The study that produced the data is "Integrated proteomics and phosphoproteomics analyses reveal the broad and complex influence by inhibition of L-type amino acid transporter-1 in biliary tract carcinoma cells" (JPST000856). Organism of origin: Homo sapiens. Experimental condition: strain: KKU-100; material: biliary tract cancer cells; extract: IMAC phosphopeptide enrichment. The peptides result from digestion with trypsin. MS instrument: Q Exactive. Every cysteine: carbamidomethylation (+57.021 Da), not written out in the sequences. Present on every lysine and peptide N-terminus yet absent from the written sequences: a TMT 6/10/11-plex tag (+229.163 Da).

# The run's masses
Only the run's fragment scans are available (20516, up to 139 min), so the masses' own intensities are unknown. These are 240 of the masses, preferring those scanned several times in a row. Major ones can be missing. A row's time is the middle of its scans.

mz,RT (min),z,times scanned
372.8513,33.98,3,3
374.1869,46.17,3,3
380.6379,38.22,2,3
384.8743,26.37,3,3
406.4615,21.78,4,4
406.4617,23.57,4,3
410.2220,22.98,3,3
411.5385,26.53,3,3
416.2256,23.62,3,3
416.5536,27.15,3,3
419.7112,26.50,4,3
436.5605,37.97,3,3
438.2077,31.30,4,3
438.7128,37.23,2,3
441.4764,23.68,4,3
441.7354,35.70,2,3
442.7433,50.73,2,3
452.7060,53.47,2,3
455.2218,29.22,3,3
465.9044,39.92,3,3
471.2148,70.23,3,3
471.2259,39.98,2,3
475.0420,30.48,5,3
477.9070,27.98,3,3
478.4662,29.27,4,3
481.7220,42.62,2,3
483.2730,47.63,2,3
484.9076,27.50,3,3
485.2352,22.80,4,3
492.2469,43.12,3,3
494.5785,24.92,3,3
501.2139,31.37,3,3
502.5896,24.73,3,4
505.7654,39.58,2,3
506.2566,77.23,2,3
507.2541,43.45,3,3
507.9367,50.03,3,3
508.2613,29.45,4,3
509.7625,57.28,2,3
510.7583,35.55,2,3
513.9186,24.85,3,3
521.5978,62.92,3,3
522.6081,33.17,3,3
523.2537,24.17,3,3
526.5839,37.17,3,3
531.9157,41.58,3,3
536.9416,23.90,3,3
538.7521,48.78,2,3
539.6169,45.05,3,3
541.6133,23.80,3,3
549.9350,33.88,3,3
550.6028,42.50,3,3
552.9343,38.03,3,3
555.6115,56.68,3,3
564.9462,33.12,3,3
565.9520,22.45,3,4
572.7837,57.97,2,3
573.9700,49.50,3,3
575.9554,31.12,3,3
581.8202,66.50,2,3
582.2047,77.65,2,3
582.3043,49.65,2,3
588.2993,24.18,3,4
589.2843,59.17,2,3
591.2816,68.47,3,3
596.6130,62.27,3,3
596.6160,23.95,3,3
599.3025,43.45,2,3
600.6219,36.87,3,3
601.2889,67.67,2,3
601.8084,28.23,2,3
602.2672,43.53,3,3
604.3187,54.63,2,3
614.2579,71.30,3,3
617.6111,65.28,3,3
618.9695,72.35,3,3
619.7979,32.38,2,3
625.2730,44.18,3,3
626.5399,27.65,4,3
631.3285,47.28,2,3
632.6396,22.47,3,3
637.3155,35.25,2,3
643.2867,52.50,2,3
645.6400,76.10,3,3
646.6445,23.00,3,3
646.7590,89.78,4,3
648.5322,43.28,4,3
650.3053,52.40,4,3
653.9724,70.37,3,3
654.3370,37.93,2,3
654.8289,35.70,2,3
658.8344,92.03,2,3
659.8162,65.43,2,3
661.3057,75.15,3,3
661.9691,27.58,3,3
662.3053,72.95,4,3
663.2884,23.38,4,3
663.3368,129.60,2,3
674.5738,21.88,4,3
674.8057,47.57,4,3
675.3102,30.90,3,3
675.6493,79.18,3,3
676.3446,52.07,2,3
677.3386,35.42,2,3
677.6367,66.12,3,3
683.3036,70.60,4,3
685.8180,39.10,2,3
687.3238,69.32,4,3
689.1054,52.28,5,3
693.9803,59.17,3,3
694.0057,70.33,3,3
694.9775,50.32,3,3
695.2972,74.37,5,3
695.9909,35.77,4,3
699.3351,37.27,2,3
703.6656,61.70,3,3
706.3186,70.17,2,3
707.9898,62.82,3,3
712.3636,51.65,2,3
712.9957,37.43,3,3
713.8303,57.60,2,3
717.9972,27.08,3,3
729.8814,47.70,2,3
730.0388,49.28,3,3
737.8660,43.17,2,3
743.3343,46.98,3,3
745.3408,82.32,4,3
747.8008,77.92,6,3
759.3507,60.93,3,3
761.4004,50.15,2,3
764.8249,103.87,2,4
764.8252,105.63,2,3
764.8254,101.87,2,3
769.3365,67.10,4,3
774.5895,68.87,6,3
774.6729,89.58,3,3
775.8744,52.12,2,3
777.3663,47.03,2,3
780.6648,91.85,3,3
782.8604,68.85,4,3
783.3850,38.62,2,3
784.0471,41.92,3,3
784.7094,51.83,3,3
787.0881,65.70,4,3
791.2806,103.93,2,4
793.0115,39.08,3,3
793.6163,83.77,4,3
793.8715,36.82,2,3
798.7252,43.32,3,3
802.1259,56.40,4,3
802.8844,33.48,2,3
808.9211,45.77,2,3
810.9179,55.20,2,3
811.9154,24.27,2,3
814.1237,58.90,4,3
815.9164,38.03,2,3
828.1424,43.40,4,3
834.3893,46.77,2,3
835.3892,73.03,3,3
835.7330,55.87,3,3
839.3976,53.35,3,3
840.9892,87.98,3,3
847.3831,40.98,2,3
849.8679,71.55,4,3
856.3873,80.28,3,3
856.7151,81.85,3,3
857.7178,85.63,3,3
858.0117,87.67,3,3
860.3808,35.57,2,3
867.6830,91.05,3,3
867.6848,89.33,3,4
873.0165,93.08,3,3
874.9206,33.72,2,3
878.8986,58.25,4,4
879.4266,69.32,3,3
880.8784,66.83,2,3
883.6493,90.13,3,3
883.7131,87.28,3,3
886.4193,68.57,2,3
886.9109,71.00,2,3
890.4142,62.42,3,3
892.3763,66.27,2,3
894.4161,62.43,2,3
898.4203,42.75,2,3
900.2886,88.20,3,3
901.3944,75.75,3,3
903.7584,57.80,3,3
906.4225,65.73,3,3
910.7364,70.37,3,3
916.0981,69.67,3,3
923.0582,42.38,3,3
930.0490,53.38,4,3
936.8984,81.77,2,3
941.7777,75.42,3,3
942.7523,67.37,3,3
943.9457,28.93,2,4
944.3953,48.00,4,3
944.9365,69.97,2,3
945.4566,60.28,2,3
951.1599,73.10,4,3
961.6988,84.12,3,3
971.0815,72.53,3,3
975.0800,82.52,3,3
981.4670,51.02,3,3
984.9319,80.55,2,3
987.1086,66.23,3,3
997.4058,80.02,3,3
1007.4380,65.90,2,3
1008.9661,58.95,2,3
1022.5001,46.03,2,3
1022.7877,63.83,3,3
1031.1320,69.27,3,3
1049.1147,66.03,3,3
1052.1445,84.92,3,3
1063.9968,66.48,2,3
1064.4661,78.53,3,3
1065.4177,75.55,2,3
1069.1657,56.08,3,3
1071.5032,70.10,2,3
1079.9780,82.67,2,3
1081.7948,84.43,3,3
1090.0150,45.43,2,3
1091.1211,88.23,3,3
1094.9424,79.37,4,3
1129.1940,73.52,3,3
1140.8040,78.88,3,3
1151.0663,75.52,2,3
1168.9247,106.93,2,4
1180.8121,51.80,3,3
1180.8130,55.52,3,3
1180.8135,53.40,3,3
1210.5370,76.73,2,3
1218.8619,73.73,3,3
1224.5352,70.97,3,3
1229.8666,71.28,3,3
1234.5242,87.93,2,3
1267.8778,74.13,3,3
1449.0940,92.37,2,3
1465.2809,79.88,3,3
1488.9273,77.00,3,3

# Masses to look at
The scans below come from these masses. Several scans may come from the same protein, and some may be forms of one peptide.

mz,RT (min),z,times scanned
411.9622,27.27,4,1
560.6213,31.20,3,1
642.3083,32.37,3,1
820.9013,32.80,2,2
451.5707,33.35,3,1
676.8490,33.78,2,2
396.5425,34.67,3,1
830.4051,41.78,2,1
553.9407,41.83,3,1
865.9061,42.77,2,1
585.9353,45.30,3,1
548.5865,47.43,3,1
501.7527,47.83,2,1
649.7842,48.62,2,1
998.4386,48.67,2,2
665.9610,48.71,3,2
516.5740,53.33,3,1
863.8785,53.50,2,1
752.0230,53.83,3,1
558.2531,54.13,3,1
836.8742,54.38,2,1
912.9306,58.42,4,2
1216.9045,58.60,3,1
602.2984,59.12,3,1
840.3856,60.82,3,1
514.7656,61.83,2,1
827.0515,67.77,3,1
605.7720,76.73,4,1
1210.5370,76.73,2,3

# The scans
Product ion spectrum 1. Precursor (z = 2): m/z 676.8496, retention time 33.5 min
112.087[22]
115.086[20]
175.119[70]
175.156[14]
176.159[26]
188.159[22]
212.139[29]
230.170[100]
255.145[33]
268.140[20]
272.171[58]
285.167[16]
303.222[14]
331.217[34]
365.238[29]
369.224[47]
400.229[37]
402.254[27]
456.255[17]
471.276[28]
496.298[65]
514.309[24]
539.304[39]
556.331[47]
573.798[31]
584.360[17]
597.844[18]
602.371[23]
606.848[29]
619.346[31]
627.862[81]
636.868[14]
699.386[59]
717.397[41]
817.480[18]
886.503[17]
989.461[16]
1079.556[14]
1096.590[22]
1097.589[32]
First choice: DKDS(+79.97)PPR
Reliability: fair, 70%
Runners-up: TS(+79.97)QTRTPPR - speculative, 5%
Another sequence also explains some of the peaks.
Peaks accounted for (best match): 112.087 is immonium R-NH3; 175.119 is y1; 230.170 is intact tag; 255.145 is y2-NH3; 272.171 is y2; 369.224 is y3; 627.862 is precursor-H3PO4^2; 817.480 is b3; 886.503 is b4-H3PO4

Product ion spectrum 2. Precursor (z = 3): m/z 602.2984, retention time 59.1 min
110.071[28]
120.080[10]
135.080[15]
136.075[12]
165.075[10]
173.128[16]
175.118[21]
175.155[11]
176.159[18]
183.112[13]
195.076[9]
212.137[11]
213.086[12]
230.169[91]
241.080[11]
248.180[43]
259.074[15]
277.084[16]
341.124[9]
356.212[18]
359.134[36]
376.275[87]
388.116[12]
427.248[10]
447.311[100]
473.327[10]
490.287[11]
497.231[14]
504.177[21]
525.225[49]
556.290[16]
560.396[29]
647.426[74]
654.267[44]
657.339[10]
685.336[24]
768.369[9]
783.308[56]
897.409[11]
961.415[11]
First choice: unidentified

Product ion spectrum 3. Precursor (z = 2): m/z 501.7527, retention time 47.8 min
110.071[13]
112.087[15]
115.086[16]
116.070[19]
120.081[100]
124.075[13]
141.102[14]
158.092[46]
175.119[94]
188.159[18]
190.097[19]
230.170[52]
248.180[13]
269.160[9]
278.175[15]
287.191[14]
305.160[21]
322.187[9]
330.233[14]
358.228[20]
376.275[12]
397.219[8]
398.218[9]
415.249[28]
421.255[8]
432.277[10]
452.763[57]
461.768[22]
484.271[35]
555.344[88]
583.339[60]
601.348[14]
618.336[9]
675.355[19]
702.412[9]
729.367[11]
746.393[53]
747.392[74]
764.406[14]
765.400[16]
First choice: GAGS(+79.97)VFR
Reliability: firm, 99%
Peaks accounted for: 112.087 is immonium R-NH3; 120.081 is immonium F; 158.092 is y1-NH3; 175.119 is y1; 230.170 is intact tag; 287.191 is b1; 305.160 is y2-NH3; 322.187 is y2; 330.233 is a2; 358.228 is b2; 415.249 is b3; 421.255 is y3; 452.763 is precursor-H3PO4^2; 484.271 is b4-H3PO4; 583.339 is b5-H3PO4; 618.336 is y6-H3PO4

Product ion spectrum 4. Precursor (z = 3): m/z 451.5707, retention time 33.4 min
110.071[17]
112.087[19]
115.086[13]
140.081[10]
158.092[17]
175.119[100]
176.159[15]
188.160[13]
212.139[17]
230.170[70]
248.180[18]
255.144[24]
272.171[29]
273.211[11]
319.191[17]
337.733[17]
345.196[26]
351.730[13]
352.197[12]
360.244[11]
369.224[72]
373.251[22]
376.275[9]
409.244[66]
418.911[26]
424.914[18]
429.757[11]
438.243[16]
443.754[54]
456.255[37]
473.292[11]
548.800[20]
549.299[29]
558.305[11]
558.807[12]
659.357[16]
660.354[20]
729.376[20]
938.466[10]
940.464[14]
First choice: DKDS(+79.97)PPR
Reliability: firm, 99%
Peaks accounted for: 112.087 is immonium R-NH3; 158.092 is y1-NH3; 175.119 is y1; 230.170 is intact tag; 255.144 is y2-NH3; 272.171 is y2; 345.196 is b1; 351.730 is b2^2; 352.197 is y3-NH3; 369.224 is y3; 409.244 is b3^2; 418.911 is precursor-H3PO4^3; 438.243 is y4-H3PO4; 443.754 is b4-H3PO4^2; 473.292 is int. KD

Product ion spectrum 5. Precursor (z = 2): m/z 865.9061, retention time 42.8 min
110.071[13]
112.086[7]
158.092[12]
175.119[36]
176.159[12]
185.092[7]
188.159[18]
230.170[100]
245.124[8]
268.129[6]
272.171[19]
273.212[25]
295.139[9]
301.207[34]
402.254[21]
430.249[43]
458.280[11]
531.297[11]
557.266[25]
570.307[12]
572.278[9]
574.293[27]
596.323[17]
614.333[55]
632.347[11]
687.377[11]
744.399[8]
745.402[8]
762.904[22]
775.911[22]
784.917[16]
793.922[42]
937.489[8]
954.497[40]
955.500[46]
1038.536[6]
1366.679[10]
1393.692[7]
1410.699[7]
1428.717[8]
First choice: AETTPS(+79.97)M(+15.99)IPSQSR with an M+1 precursor
Reliability: fair, 70%
Runners-up: AETT(+79.97)PSM(+15.99)IPSQSR with an M+1 precursor - speculative, 25%
Positional isomers that this scan does not fully resolve.
Peaks accounted for (best match): 112.086 is immonium R-NH3; 158.092 is y1-NH3; 175.119 is y1; 230.170 is intact tag; 245.124 is y2-NH3; 273.212 is a1; 301.207 is b1; 402.254 is a2; 430.249 is b2; 531.297 is b3; 557.266 is y5-NH3; 574.293 is y5; 614.333 is b4-H2O; 632.347 is b4; 687.377 is y6

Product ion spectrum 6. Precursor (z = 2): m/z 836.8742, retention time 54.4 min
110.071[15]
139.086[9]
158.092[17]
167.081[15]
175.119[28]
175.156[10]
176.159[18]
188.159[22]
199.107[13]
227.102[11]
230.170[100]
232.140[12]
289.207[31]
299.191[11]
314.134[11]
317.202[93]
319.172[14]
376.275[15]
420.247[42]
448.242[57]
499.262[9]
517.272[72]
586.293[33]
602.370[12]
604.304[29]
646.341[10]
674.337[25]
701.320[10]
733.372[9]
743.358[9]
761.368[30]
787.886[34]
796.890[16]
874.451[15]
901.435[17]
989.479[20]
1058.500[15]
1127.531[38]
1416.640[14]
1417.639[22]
First choice: SMPESLDS(+79.97)PTSGR
Reliability: firm, 99%
Peaks accounted for: 158.092 is y1-NH3; 175.119 is y1; 199.107 is int. PT; 227.102 is int. PE; 230.170 is intact tag; 232.140 is y2; 289.207 is a1; 314.134 is int. PES; 317.202 is b1; 319.172 is y3; 420.247 is a2; 448.242 is b2; 499.262 is y5-H2O; 517.272 is y5; 586.293 is y6-H3PO4; 646.341 is a4; 674.337 is b4; 701.320 is y7-H3PO4; 733.372 is a5; 743.358 is b5-H2O; 761.368 is b5; 787.886 is precursor-H3PO4^2; 874.451 is b6; 901.435 is y9-H3PO4; 989.479 is b7; 1058.500 is b8-H3PO4; 1127.531 is y11-H3PO4

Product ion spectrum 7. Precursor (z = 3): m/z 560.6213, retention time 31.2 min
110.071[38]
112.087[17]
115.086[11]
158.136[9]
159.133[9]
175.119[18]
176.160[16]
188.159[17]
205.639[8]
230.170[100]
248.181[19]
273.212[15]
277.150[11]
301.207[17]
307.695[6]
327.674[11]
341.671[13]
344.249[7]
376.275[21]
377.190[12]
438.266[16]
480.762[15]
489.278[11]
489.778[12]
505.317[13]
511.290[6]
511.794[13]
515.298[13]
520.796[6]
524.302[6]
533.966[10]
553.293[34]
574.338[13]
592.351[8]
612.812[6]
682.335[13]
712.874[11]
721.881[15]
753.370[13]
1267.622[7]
First choice: AHDEAVRS(+79.97)EK
Reliability: firm, 99%
Peaks accounted for: 110.071 is immonium H; 112.087 is immonium R-NH3; 230.170 is intact tag; 273.212 is a1; 277.150 is b3^2; 301.207 is b1; 341.671 is b4^2; 376.275 is y1; 377.190 is b5^2; 438.266 is b2; 505.317 is y2; 515.298 is y7-H3PO4^2; 553.293 is b3; 574.338 is y3-H3PO4; 682.335 is b4; 753.370 is b5

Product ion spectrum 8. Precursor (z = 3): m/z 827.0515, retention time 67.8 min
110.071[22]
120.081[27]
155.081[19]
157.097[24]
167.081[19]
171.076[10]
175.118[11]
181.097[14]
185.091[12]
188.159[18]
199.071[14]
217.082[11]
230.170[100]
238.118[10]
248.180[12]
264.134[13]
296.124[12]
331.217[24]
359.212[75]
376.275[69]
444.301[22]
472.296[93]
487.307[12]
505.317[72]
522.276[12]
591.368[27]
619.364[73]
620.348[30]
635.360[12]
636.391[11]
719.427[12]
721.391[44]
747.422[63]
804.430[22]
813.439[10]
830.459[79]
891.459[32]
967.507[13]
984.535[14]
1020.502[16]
First choice: ELFQT(+79.97)PGPSEESM(+15.99)TDEK
Reliability: good, 95%
Peaks accounted for: 120.081 is immonium F; 155.081 is int. PG; 157.097 is int. PS-CO; 167.081 is int. PS-H2O; 185.091 is int. PS; 199.071 is int. SE-H2O; 217.082 is int. SE; 230.170 is intact tag; 331.217 is a1; 359.212 is b1; 376.275 is y1; 444.301 is a2; 472.296 is b2; 487.307 is y2-H2O; 505.317 is y2; 591.368 is a3; 619.364 is b3; 620.348 is y3; 719.427 is a4; 721.391 is y4; 747.422 is b4; 804.430 is y5-CH4SO; 830.459 is b5-H3PO4; 891.459 is y6-CH4SO; 984.535 is b7-H3PO4; 1020.502 is y7-CH4SO

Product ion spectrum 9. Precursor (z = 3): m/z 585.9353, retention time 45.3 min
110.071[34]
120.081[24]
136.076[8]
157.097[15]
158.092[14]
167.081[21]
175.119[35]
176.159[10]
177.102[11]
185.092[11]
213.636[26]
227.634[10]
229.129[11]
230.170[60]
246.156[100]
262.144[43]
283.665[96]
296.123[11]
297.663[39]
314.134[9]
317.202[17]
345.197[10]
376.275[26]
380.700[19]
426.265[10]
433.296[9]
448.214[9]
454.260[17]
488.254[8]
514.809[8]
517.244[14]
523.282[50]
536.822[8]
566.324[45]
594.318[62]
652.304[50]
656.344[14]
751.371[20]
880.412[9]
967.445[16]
First choice: SHS(+79.97)APSEVGFSDAR
Reliability: firm, 99%
Peaks accounted for: 110.071 is immonium H; 120.081 is immonium F; 157.097 is int. VG; 158.092 is y1-NH3; 167.081 is int. PS-H2O; 175.119 is y1; 185.092 is int. PS; 227.634 is b2^2; 229.129 is y2-NH3; 230.170 is intact tag; 246.156 is y2; 262.144 is b3-H3PO4^2; 296.123 is int. PSE-H2O; 297.663 is b4-H3PO4^2; 314.134 is int. PSE; 317.202 is b1; 426.265 is a2; 448.214 is y4; 454.260 is b2; 523.282 is b3-H3PO4; 594.318 is b4-H3PO4; 652.304 is y6; 751.371 is y7; 880.412 is y8; 967.445 is y9

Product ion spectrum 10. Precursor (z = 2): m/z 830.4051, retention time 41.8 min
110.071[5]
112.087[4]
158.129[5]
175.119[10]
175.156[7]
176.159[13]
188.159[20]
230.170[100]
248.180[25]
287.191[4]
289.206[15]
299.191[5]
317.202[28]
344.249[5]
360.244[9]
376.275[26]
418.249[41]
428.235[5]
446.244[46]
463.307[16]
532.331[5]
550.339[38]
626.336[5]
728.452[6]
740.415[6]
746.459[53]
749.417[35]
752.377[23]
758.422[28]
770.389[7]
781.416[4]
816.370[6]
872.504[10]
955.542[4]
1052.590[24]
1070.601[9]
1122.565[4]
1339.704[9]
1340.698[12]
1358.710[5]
First choice: SEPM(+15.99)GS(+79.97)PVSSK
Reliability: firm, 99%
Peaks accounted for: 230.170 is intact tag; 289.206 is a1; 317.202 is b1; 376.275 is y1; 418.249 is a2; 428.235 is b2-H2O; 446.244 is b2; 463.307 is y2; 532.331 is y3-H2O; 550.339 is y3; 626.336 is b4-CH4SO; 728.452 is y5-H2O; 746.459 is y5; 781.416 is precursor-H3PO4^2; 816.370 is b6-H3PO4; 872.504 is y7-H3PO4

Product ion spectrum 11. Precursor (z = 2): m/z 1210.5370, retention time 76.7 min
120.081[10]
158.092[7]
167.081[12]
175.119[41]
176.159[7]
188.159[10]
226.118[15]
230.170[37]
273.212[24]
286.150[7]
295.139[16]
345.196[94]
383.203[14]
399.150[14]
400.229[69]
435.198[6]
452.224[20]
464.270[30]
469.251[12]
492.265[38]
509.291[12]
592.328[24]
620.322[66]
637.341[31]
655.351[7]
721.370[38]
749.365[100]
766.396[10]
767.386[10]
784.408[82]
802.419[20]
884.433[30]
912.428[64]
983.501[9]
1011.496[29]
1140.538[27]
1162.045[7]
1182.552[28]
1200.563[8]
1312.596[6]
First choice: DFQEYVEPGEDFPAS(+79.97)PQR
Reliability: firm, 99%
Peaks accounted for: 120.081 is immonium F; 158.092 is y1-NH3; 175.119 is y1; 226.118 is int. PQ; 230.170 is intact tag; 286.150 is y2-NH3; 345.196 is b1; 383.203 is y3-NH3; 399.150 is int. PGED; 400.229 is y3; 464.270 is a2; 469.251 is y4-H3PO4; 492.265 is b2; 592.328 is a3; 620.322 is b3; 637.341 is y6-H3PO4; 721.370 is a4; 749.365 is b4; 784.408 is y7-H3PO4; 884.433 is a5; 912.428 is b5; 983.501 is a6; 1011.496 is b6; 1140.538 is b7; 1182.552 is y11-H3PO4

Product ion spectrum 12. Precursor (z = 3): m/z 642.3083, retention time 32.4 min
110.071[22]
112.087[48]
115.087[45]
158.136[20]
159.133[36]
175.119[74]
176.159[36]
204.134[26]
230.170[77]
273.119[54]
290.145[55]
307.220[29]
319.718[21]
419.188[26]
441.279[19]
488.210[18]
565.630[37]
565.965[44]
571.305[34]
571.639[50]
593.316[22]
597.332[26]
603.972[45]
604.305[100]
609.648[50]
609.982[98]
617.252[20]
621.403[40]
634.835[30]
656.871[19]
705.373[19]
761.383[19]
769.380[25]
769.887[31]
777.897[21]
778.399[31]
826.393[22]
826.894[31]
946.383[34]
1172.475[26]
First choice: LRRPEGASNES(+79.97)ERD
Reliability: fair, 80%
Runners-up: LRRPEGAS(+79.97)NESERD - speculative, 5%
Positional isomers that this scan does not fully resolve.
Peaks accounted for (best match): 112.087 is immonium R-NH3; 230.170 is intact tag; 273.119 is y2-NH3; 290.145 is y2; 319.718 is b3-NH3^2; 419.188 is y3; 441.279 is b5^2; 488.210 is y4-H3PO4; 597.332 is b9-NH3^2; 609.648 is precursor-H3PO4^3; 609.982 is precursor-H3PO4^3 13C; 617.252 is y5-H3PO4; 946.383 is y9-H3PO4; 1172.475 is y11-H3PO4

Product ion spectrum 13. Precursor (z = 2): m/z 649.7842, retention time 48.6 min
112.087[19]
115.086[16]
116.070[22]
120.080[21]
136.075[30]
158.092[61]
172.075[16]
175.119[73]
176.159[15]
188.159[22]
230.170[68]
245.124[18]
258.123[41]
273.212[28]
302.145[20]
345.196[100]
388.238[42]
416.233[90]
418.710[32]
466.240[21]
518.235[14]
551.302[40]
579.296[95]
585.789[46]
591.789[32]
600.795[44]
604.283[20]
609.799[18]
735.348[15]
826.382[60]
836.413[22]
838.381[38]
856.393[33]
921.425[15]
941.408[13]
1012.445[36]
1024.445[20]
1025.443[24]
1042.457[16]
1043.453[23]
First choice: DAYSS(+79.97)FGSR
Reliability: fair, 80%
Runners-up: DAYS(+79.97)SFGSR - speculative, 20%
Positional isomers that this scan does not fully resolve.
Peaks accounted for (best match): 112.087 is immonium R-NH3; 120.080 is immonium F; 136.075 is immonium Y; 158.092 is y1-NH3; 175.119 is y1; 230.170 is intact tag; 245.124 is y2-NH3; 302.145 is y3-NH3; 345.196 is b1; 388.238 is a2; 416.233 is b2; 466.240 is y4; 551.302 is a3; 579.296 is b3; 600.795 is precursor-H3PO4^2; 735.348 is b5-H3PO4; 856.393 is y8-H3PO4

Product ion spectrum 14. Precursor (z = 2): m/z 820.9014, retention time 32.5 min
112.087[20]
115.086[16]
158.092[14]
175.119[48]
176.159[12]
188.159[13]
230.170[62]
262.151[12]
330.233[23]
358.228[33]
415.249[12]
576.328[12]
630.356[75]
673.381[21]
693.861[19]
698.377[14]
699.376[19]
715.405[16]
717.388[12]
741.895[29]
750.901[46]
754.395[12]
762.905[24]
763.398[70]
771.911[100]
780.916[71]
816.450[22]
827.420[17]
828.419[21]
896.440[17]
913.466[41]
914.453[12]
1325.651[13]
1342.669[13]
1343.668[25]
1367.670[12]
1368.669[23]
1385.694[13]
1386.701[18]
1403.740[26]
First choice: QGSGRES(+79.97)PSLASR
Reliability: firm, 98%
Peaks accounted for: 112.087 is immonium R-NH3; 158.092 is y1-NH3; 175.119 is y1; 230.170 is intact tag; 262.151 is y2; 330.233 is a1; 358.228 is b1; 415.249 is b2; 630.356 is y6; 698.377 is b5-NH3; 699.376 is y7-H3PO4; 715.405 is b5; 771.911 is precursor-H3PO4^2; 827.420 is b6-NH3; 828.419 is y8-H3PO4; 913.466 is b7-H3PO4

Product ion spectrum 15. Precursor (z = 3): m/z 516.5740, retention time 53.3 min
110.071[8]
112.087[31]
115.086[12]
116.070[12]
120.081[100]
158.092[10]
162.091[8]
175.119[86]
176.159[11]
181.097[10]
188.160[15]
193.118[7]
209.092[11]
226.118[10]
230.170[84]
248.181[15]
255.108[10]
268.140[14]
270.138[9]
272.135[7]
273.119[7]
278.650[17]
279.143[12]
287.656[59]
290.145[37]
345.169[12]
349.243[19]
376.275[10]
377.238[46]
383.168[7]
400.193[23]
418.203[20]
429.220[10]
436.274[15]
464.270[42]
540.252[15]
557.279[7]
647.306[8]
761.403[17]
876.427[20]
First choice: FSLS(+79.97)DDQRDR
Reliability: firm, 98%
Peaks accounted for: 112.087 is immonium R-NH3; 120.081 is immonium F; 158.092 is y1-NH3; 175.119 is y1; 230.170 is intact tag; 272.135 is y2-H2O; 273.119 is y2-NH3; 278.650 is y4-H2O^2; 279.143 is y4-NH3^2; 287.656 is y4^2; 290.145 is y2; 345.169 is y5^2; 349.243 is a1; 377.238 is b1; 400.193 is int. DQR; 429.220 is y3-NH3; 436.274 is a2; 464.270 is b2; 557.279 is y4-NH3; 761.403 is b5-H3PO4; 876.427 is b6-H3PO4

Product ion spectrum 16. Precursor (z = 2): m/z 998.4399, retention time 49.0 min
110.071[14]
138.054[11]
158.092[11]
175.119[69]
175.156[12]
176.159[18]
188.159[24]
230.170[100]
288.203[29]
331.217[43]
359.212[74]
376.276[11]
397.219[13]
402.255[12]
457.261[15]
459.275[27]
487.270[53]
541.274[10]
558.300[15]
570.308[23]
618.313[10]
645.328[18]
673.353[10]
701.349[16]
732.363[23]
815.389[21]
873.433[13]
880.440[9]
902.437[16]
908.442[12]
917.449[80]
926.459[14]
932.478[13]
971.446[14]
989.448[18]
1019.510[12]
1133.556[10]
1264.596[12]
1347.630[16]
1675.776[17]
First choice: EQMM(+15.99)NSSISSGSGS(+79.97)LR
Reliability: tentative, 60%
Runners-up: EQMM(+15.99)NSSISSGS(+79.97)GSLR - speculative, 35%
Positional isomers that this scan does not fully resolve.
Peaks accounted for (best match): 158.092 is y1-NH3; 175.119 is y1; 230.170 is intact tag; 288.203 is y2; 331.217 is a1; 359.212 is b1; 459.275 is a2; 487.270 is b2; 558.300 is y6-H3PO4; 618.313 is b3; 645.328 is y7-H3PO4; 701.349 is b4-CH4SO; 732.363 is y8-H3PO4; 815.389 is b5-CH4SO; 932.478 is y10-H3PO4; 989.448 is b7-CH4SO; 1019.510 is y11-H3PO4; 1133.556 is y12-H3PO4

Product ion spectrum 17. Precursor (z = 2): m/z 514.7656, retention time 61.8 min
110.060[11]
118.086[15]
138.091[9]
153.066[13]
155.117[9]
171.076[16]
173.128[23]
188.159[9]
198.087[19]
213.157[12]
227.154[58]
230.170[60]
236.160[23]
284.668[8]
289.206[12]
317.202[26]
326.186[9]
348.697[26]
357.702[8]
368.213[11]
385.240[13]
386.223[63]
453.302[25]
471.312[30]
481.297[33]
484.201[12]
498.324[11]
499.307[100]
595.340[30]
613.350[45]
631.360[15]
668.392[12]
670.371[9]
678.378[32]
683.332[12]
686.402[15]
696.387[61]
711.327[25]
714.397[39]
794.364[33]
First choice: SS(+79.97)LNTVV
Reliability: firm, 98%
Peaks accounted for: 118.086 is y1; 230.170 is intact tag; 289.206 is a1; 317.202 is b1; 386.223 is b2-H3PO4; 484.201 is b2; 499.307 is b3-H3PO4; 613.350 is b4-H3PO4; 683.332 is a4; 711.327 is b4; 714.397 is b5-H3PO4; 794.364 is b5-H2O

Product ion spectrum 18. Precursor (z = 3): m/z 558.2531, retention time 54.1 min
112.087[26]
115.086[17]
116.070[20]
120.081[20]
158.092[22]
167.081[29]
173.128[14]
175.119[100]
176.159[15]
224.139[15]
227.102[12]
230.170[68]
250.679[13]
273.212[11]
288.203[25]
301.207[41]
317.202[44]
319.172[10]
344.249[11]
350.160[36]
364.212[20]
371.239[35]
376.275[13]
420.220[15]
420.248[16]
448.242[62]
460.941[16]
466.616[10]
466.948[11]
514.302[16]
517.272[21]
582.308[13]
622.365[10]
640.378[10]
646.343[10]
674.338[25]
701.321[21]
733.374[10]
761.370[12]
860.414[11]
The same neutral mass as scan 6, at another charge and at about the same time. The peaks in common include scan 6's b1, b2, b4, b5, y1, y3 and y5.
First choice: SMPESLDS(+79.97)PTSGR
Reliability: firm, 99%
Peaks accounted for: 112.087 is immonium R-NH3; 158.092 is y1-NH3; 175.119 is y1; 230.170 is intact tag; 317.202 is b1; 319.172 is y3; 420.220 is y4; 420.248 is a2; 448.242 is b2; 517.272 is y5; 646.343 is a4; 674.338 is b4; 701.321 is y7-H3PO4; 733.374 is a5; 761.370 is b5

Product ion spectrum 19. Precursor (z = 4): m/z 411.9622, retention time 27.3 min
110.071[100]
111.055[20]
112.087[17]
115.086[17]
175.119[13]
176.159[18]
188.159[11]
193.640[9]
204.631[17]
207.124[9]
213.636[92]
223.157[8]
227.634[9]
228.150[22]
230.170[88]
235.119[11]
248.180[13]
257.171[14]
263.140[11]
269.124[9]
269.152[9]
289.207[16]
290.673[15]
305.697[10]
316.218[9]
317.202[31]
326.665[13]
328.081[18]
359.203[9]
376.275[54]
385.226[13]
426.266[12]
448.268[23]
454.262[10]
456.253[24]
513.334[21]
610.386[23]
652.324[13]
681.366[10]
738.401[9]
First choice: SHT(+79.97)DERPHK
Reliability: firm, 99%
Peaks accounted for: 110.071 is immonium H; 112.087 is immonium R-NH3; 207.124 is int. PH-CO; 227.634 is b2^2; 230.170 is intact tag; 235.119 is int. PH; 257.171 is y2^2; 269.152 is b3-H3PO4^2; 289.207 is a1; 305.697 is y3^2; 317.202 is b1; 326.665 is b4-H3PO4^2; 376.275 is y1; 426.266 is a2; 448.268 is y5^2; 454.262 is b2; 513.334 is y2; 610.386 is y3; 652.324 is b4-H3PO4

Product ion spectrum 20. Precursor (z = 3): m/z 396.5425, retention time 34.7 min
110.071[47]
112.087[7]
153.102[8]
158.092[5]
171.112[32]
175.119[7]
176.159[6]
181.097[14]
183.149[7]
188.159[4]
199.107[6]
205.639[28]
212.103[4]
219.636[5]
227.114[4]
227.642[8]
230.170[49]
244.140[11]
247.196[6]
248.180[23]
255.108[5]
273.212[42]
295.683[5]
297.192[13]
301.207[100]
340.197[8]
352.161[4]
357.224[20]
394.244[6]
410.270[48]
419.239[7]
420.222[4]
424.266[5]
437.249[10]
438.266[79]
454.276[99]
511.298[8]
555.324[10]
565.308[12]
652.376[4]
First choice: AHPTPLS(+79.97)R
Reliability: firm, 99%
Peaks accounted for: 110.071 is immonium H; 112.087 is immonium R-NH3; 158.092 is y1-NH3; 171.112 is int. PT-CO; 175.119 is y1; 181.097 is int. PT-H2O; 199.107 is int. PT; 219.636 is b2^2; 227.642 is y4-H3PO4^2; 230.170 is intact tag; 244.140 is y2-H3PO4; 273.212 is a1; 301.207 is b1; 357.224 is y3-H3PO4; 410.270 is a2; 438.266 is b2; 454.276 is y4-H3PO4; 555.324 is y5-H3PO4; 652.376 is y6-H3PO4

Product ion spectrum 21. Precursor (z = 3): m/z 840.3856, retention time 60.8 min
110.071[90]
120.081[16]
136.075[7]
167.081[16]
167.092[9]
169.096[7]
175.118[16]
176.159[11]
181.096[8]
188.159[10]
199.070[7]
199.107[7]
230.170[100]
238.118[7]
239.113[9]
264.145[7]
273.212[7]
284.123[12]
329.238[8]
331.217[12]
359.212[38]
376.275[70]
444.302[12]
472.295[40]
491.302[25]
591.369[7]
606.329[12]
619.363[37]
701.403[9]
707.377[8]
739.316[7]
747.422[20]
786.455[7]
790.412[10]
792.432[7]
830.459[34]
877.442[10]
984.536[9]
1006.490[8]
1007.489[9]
First choice: ELFQT(+79.97)PGHTEESM(+15.99)TDDK
Reliability: good, 85%
Runners-up: ELFQTPGHT(+79.97)EESM(+15.99)TDDK - speculative, 5%; ELFQTPGHTEES(+79.97)M(+15.99)TDDK - speculative, 5%
Positional isomers that this scan does not fully resolve.
Peaks accounted for (best match): 110.071 is immonium H; 120.081 is immonium F; 230.170 is intact tag; 239.113 is int. HT; 331.217 is a1; 359.212 is b1; 376.275 is y1; 444.302 is a2; 472.295 is b2; 491.302 is y2; 591.369 is a3; 606.329 is y3; 619.363 is b3; 707.377 is y4; 739.316 is y11-NH3^2; 747.422 is b4; 790.412 is y5-CH4SO; 830.459 is b5-H3PO4; 877.442 is y6-CH4SO; 984.536 is b7-H3PO4; 1006.490 is y7-CH4SO; 1007.489 is y7-CH4SO 13C

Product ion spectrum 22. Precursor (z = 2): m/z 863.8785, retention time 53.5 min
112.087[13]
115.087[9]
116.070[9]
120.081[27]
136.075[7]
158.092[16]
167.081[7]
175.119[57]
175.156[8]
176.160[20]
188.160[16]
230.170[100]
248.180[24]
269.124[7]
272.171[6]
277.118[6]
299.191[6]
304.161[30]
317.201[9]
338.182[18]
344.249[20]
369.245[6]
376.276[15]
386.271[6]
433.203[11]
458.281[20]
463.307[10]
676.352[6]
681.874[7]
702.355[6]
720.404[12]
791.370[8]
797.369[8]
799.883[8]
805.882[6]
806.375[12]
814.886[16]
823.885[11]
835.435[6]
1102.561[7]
First choice: RCSS(+79.97)AFFEEER
Reliability: tentative, 60%
Runners-up: RCS(+79.97)SAFFEEER - tentative, 40%
Positional isomers that this scan does not fully resolve.
Peaks accounted for (best match): 112.087 is immonium R-NH3; 120.081 is immonium F; 158.092 is y1-NH3; 175.119 is y1; 230.170 is intact tag; 304.161 is y2; 386.271 is b1; 433.203 is y3; 702.355 is b4-H3PO4; 814.886 is precursor-H3PO4^2

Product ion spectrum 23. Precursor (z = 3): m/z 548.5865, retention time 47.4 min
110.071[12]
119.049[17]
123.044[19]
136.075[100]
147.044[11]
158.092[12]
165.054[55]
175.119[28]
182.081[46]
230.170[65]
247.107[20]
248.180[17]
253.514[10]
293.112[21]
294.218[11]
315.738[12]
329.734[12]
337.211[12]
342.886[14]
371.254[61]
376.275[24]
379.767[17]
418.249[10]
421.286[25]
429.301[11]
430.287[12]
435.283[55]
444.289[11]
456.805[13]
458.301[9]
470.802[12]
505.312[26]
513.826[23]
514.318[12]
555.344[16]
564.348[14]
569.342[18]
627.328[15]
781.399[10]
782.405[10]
First choice: KAT(+79.97)QAS(+79.97)QEY
Reliability: good, 95%
Peaks accounted for: 136.075 is immonium Y; 182.081 is y1; 230.170 is intact tag; 293.112 is y2-H2O; 294.218 is b1^2; 329.734 is b2^2; 371.254 is b3-H3PO4^2; 435.283 is b4-H3PO4^2; 470.802 is b5-H3PO4^2

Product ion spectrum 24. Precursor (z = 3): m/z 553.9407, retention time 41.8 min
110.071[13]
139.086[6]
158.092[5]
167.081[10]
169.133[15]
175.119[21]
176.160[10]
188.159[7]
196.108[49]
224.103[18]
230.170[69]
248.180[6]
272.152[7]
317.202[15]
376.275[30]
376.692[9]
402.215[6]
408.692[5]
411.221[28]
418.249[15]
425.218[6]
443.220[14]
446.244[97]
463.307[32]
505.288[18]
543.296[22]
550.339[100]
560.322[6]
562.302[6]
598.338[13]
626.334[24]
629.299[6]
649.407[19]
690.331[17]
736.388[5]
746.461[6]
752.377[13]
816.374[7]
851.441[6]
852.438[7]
Same neutral mass as scan 10, at another charge and at about the same time. The peaks in common include scan 10's b1, b2, y1, y2, y3 and y5.
First choice: SEPM(+15.99)GS(+79.97)PVSSK
Reliability: firm, 99%
Peaks accounted for: 230.170 is intact tag; 317.202 is b1; 376.275 is y1; 418.249 is a2; 446.244 is b2; 463.307 is y2; 543.296 is b3; 550.339 is y3; 626.334 is b4-CH4SO; 649.407 is y4; 690.331 is b4; 746.461 is y5; 816.374 is b6-H3PO4

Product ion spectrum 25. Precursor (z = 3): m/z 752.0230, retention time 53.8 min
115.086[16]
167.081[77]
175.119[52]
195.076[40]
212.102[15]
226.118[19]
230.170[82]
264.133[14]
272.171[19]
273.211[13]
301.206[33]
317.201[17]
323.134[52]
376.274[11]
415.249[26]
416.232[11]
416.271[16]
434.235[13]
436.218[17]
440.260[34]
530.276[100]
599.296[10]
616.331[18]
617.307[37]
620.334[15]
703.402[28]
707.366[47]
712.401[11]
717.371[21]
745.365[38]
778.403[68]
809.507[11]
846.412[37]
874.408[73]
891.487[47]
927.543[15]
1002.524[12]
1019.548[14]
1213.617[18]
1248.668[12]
First choice: ANN(+0.98)S(+79.97)QEPSPQLASSVASTR
Reliability: fair, 70%
Runners-up: AN(+0.98)NS(+79.97)QEPSPQLASSVASTR - speculative, 20%
Peaks accounted for (best match): 175.119 is y1; 230.170 is intact tag; 273.211 is a1; 301.206 is b1; 415.249 is b2; 434.235 is y4; 530.276 is b3; 599.296 is b4-H3PO4; 620.334 is y6; 707.366 is y7; 778.403 is y8; 891.487 is y9; 1002.524 is y10-NH3; 1019.548 is y10

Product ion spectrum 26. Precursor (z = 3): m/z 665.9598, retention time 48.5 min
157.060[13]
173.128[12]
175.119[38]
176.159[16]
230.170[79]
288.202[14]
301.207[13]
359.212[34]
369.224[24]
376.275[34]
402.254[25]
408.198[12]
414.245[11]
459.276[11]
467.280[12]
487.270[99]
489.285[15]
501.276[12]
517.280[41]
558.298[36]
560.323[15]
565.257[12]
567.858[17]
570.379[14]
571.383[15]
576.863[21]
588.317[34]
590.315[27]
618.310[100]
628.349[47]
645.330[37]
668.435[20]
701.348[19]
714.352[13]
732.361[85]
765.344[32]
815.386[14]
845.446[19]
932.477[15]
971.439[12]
First choice: EQMM(+15.99)NSSISSGSGS(+79.97)LR
Reliability: good, 90%
Runners-up: EQMM(+15.99)NSSISSGS(+79.97)GSLR - speculative, 10%
Positional isomers that this scan does not fully resolve.
Peaks accounted for (best match): 175.119 is y1; 230.170 is intact tag; 288.202 is y2; 359.212 is b1; 414.245 is y4-H3PO4; 459.276 is a2; 487.270 is b2; 501.276 is y5-H3PO4; 558.298 is y6-H3PO4; 590.315 is a3; 618.310 is b3; 645.330 is y7-H3PO4; 701.348 is b4-CH4SO; 732.361 is y8-H3PO4; 765.344 is b4; 815.386 is b5-CH4SO; 845.446 is y9-H3PO4; 932.477 is y10-H3PO4

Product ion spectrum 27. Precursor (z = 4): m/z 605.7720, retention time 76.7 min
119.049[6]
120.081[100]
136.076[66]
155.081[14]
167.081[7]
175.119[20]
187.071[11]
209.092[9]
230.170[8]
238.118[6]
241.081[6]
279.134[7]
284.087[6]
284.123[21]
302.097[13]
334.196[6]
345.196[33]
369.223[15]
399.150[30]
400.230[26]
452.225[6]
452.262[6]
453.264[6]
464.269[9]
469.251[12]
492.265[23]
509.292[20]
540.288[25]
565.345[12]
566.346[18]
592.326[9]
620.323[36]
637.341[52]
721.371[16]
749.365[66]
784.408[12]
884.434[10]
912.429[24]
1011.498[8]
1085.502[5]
The same neutral mass as scan 11, in a different charge state and at about the same time. Recurring here: scan 11's b1, b2, b3, b4, b5, b6, y1 and y3.
First choice: DFQEYVEPGEDFPAS(+79.97)PQR
Reliability: firm, 99%
Peaks accounted for: 120.081 is immonium F; 136.076 is immonium Y; 155.081 is int. PG; 175.119 is y1; 187.071 is int. GE; 230.170 is intact tag; 284.087 is int. GED-H2O; 284.123 is int. EPG; 302.097 is int. GED; 345.196 is b1; 399.150 is int. PGED; 400.230 is y3; 464.269 is a2; 469.251 is y4-H3PO4; 492.265 is b2; 540.288 is y5-H3PO4; 592.326 is a3; 620.323 is b3; 637.341 is y6-H3PO4; 721.371 is a4; 749.365 is b4; 784.408 is y7-H3PO4; 884.434 is a5; 912.429 is b5; 1011.498 is b6; 1085.502 is y10-H3PO4

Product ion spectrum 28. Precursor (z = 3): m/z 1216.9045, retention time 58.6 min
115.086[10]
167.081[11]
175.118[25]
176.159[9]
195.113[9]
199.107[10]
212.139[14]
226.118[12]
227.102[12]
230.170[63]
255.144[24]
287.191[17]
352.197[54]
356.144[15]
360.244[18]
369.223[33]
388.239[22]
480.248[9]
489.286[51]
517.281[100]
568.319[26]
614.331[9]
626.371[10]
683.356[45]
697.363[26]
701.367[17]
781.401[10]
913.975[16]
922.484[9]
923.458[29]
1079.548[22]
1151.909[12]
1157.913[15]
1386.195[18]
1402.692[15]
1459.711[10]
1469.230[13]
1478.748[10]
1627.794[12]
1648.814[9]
First choice: GTEPSPGGT(+79.97)PQPSRPVS(+79.97)PAGPPEGVPEEAQPPR
Reliability: tentative, 55%
Runners-up: GTEPS(+79.97)PGGTPQPSRPVS(+79.97)PAGPPEGVPEEAQPPR - speculative, 10%; GTEPSPGGT(+79.97)PQPS(+79.97)RPVSPAGPPEGVPEEAQPPR - speculative, 10%; GTEPSPGGTPQPS(+79.97)RPVS(+79.97)PAGPPEGVPEEAQPPR - speculative, 5%
Positional isomers that this scan does not fully resolve.
Peaks accounted for (best match): 175.118 is y1; 195.113 is int. PP; 199.107 is int. EP-CO; 226.118 is int. PQ; 227.102 is int. EP; 230.170 is intact tag; 255.144 is y2-NH3; 287.191 is b1; 352.197 is y3-NH3; 356.144 is int. PEE; 360.244 is a2; 369.223 is y3; 388.239 is b2; 480.248 is int. PPEGV; 489.286 is a3; 517.281 is b3; 568.319 is y5; 614.331 is b4; 683.356 is b5-H2O; 697.363 is y6; 701.367 is b5; 923.458 is y8; 1079.548 is y10; 1402.692 is y13; 1459.711 is y14; 1627.794 is y16

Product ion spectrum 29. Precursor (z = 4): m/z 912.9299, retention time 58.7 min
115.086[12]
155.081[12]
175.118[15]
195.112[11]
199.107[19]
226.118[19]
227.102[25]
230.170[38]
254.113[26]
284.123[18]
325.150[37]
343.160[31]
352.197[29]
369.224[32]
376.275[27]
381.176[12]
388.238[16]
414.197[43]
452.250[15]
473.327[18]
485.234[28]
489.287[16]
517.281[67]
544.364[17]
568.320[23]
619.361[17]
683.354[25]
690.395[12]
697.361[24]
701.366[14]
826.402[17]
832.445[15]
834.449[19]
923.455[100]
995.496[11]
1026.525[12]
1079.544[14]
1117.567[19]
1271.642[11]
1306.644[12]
First choice: GTEPSPGGT(+79.97)PQPSRPVS(+79.97)PAGPPEGVPEEAQPPR
Reliability: tentative, 60%
Runners-up: GTEPSPGGT(+79.97)PQPS(+79.97)RPVSPAGPPEGVPEEAQPPR - speculative, 15%; GTEPS(+79.97)PGGTPQPSRPVS(+79.97)PAGPPEGVPEEAQPPR - speculative, 5%
Positional isomers that this scan does not fully resolve.
Peaks accounted for (best match): 155.081 is int. PG; 175.118 is y1; 195.112 is int. PP; 199.107 is int. EP-CO; 226.118 is int. PQ; 227.102 is int. EP; 230.170 is intact tag; 284.123 is int. PEG; 352.197 is y3-NH3; 369.224 is y3; 381.176 is int. GPPE; 388.238 is b2; 489.287 is a3; 517.281 is b3; 568.320 is y5; 683.354 is b5-H2O; 697.361 is y6; 701.366 is b5; 826.402 is y7; 923.455 is y8; 995.496 is b9-H3PO4; 1079.544 is y10

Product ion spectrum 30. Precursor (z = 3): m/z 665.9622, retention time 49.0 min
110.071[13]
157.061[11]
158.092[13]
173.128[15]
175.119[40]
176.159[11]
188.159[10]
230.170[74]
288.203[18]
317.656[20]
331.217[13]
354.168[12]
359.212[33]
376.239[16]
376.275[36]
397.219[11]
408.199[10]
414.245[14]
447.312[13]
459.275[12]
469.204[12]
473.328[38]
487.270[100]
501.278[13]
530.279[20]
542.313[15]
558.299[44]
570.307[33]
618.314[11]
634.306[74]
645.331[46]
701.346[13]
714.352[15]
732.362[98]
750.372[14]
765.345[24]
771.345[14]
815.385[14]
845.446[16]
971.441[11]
Same precursor as scan 26. A modification may sit on another residue here, which would move the fragments between the two sites. Recurring here: scan 26's b1, b2, b4, y1 and y2.
First choice: EQM(+15.99)MNSSISSGSGS(+79.97)LR
Reliability: good, 95%
Runners-up: EQM(+15.99)MNSSISSGS(+79.97)GSLR - speculative, 5%
Positional isomers that this scan does not fully resolve.
Peaks accounted for (best match): 158.092 is y1-NH3; 175.119 is y1; 230.170 is intact tag; 288.203 is y2; 331.217 is a1; 359.212 is b1; 414.245 is y4-H3PO4; 459.275 is a2; 487.270 is b2; 501.278 is y5-H3PO4; 558.299 is y6-H3PO4; 570.307 is b3-CH4SO; 634.306 is b3; 645.331 is y7-H3PO4; 701.346 is b4-CH4SO; 732.362 is y8-H3PO4; 765.345 is b4; 815.385 is b5-CH4SO; 845.446 is y9-H3PO4

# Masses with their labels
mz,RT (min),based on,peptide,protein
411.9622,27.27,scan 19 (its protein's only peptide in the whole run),SHT(+79.97)DERPHK,CTCF (rests on one peptide)
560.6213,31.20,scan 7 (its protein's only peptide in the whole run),AHDEAVRS(+79.97)EK,PES1 (rests on one peptide)
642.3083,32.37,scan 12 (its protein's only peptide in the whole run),LRRPEGASNES(+79.97)ERD (site uncertain),PEX14 (rests on one peptide)
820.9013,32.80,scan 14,QGSGRES(+79.97)PSLASR,ATXN2L
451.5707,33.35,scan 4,DKDS(+79.97)PPR,ANKRD11
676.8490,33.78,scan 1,DKDS(+79.97)PPR (uncertain),"ANKRD11, if the peptide is right"
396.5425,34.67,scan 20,AHPTPLS(+79.97)R,CNNM4
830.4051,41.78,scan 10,SEPM(+15.99)GS(+79.97)PVSSK,ATXN2L
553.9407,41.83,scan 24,SEPM(+15.99)GS(+79.97)PVSSK,ATXN2L
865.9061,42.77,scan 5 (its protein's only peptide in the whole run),AETTPS(+79.97)M(+15.99)IPSQSR with an M+1 precursor (site uncertain),CLMP (rests on one peptide)
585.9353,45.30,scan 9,SHS(+79.97)APSEVGFSDAR,LUZP1
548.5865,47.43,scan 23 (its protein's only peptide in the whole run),KAT(+79.97)QAS(+79.97)QEY,H2AX (rests on one peptide)
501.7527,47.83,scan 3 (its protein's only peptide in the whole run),GAGS(+79.97)VFR,RPL8 (rests on one peptide)
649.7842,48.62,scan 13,DAYSS(+79.97)FGSR (site uncertain),DDX3X (or a close relative)
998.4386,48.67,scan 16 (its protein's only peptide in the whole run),EQMM(+15.99)NSSISSGSGS(+79.97)LR (site uncertain),DLG1 (rests on one peptide)
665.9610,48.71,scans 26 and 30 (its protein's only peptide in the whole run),EQM(+15.99)MNSSISSGSGS(+79.97)LR (site uncertain),DLG1 (rests on one peptide)
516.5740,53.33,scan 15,FSLS(+79.97)DDQRDR,ANKRD11
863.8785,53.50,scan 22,RCSS(+79.97)AFFEEER (site uncertain),LIN9
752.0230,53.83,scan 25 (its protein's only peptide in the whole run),ANN(+0.98)S(+79.97)QEPSPQLASSVASTR (uncertain),PDLIM5 (rests on one peptide)
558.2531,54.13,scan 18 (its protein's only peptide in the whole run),SMPESLDS(+79.97)PTSGR,PDLIM5 (rests on one peptide)
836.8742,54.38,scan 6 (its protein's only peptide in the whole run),SMPESLDS(+79.97)PTSGR,PDLIM5 (rests on one peptide)
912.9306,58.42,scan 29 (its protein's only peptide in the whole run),GTEPSPGGT(+79.97)PQPSRPVS(+79.97)PAGPPEGVPEEAQPPR (site uncertain),BCL7C (rests on one peptide)
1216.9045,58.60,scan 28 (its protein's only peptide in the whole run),GTEPSPGGT(+79.97)PQPSRPVS(+79.97)PAGPPEGVPEEAQPPR (site uncertain),BCL7C (rests on one peptide)
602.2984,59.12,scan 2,unknown,-
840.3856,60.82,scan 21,ELFQT(+79.97)PGHTEESM(+15.99)TDDK (site uncertain),MKI67
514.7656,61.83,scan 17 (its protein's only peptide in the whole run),SS(+79.97)LNTVV,DGCR2 (rests on one peptide)
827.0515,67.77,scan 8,ELFQT(+79.97)PGPSEESM(+15.99)TDEK,MKI67
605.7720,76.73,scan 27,DFQEYVEPGEDFPAS(+79.97)PQR,DYNC1LI1
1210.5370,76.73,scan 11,DFQEYVEPGEDFPAS(+79.97)PQR,DYNC1LI1

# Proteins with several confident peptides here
- Scans 4 and 15: 2 peptides of Ankyrin repeat domain-containing protein 11 (ANKRD11, Q6UB99). These scans cover residues 831-840 and 1506-1512 of its 2663 residues. Scan 1 may belong here too.
- Scans 6, 18 and 25: 2 peptides of PDZ and LIM domain protein 5 (PDLIM5, Q96HC4). These scans cover residues 306-337 of its 596 residues.
- Scans 8 and 21: 2 peptides of Proliferation marker protein Ki-67 (MKI67, P46013). These scans cover residues 1107-1123 and 1959-1975 of its 3256 residues.
- Scans 10, 14 and 24: 2 peptides of Ataxin-2-like protein (ATXN2L, Q8WWM7). These scans cover residues 333-345 and 589-599 of its 1075 residues.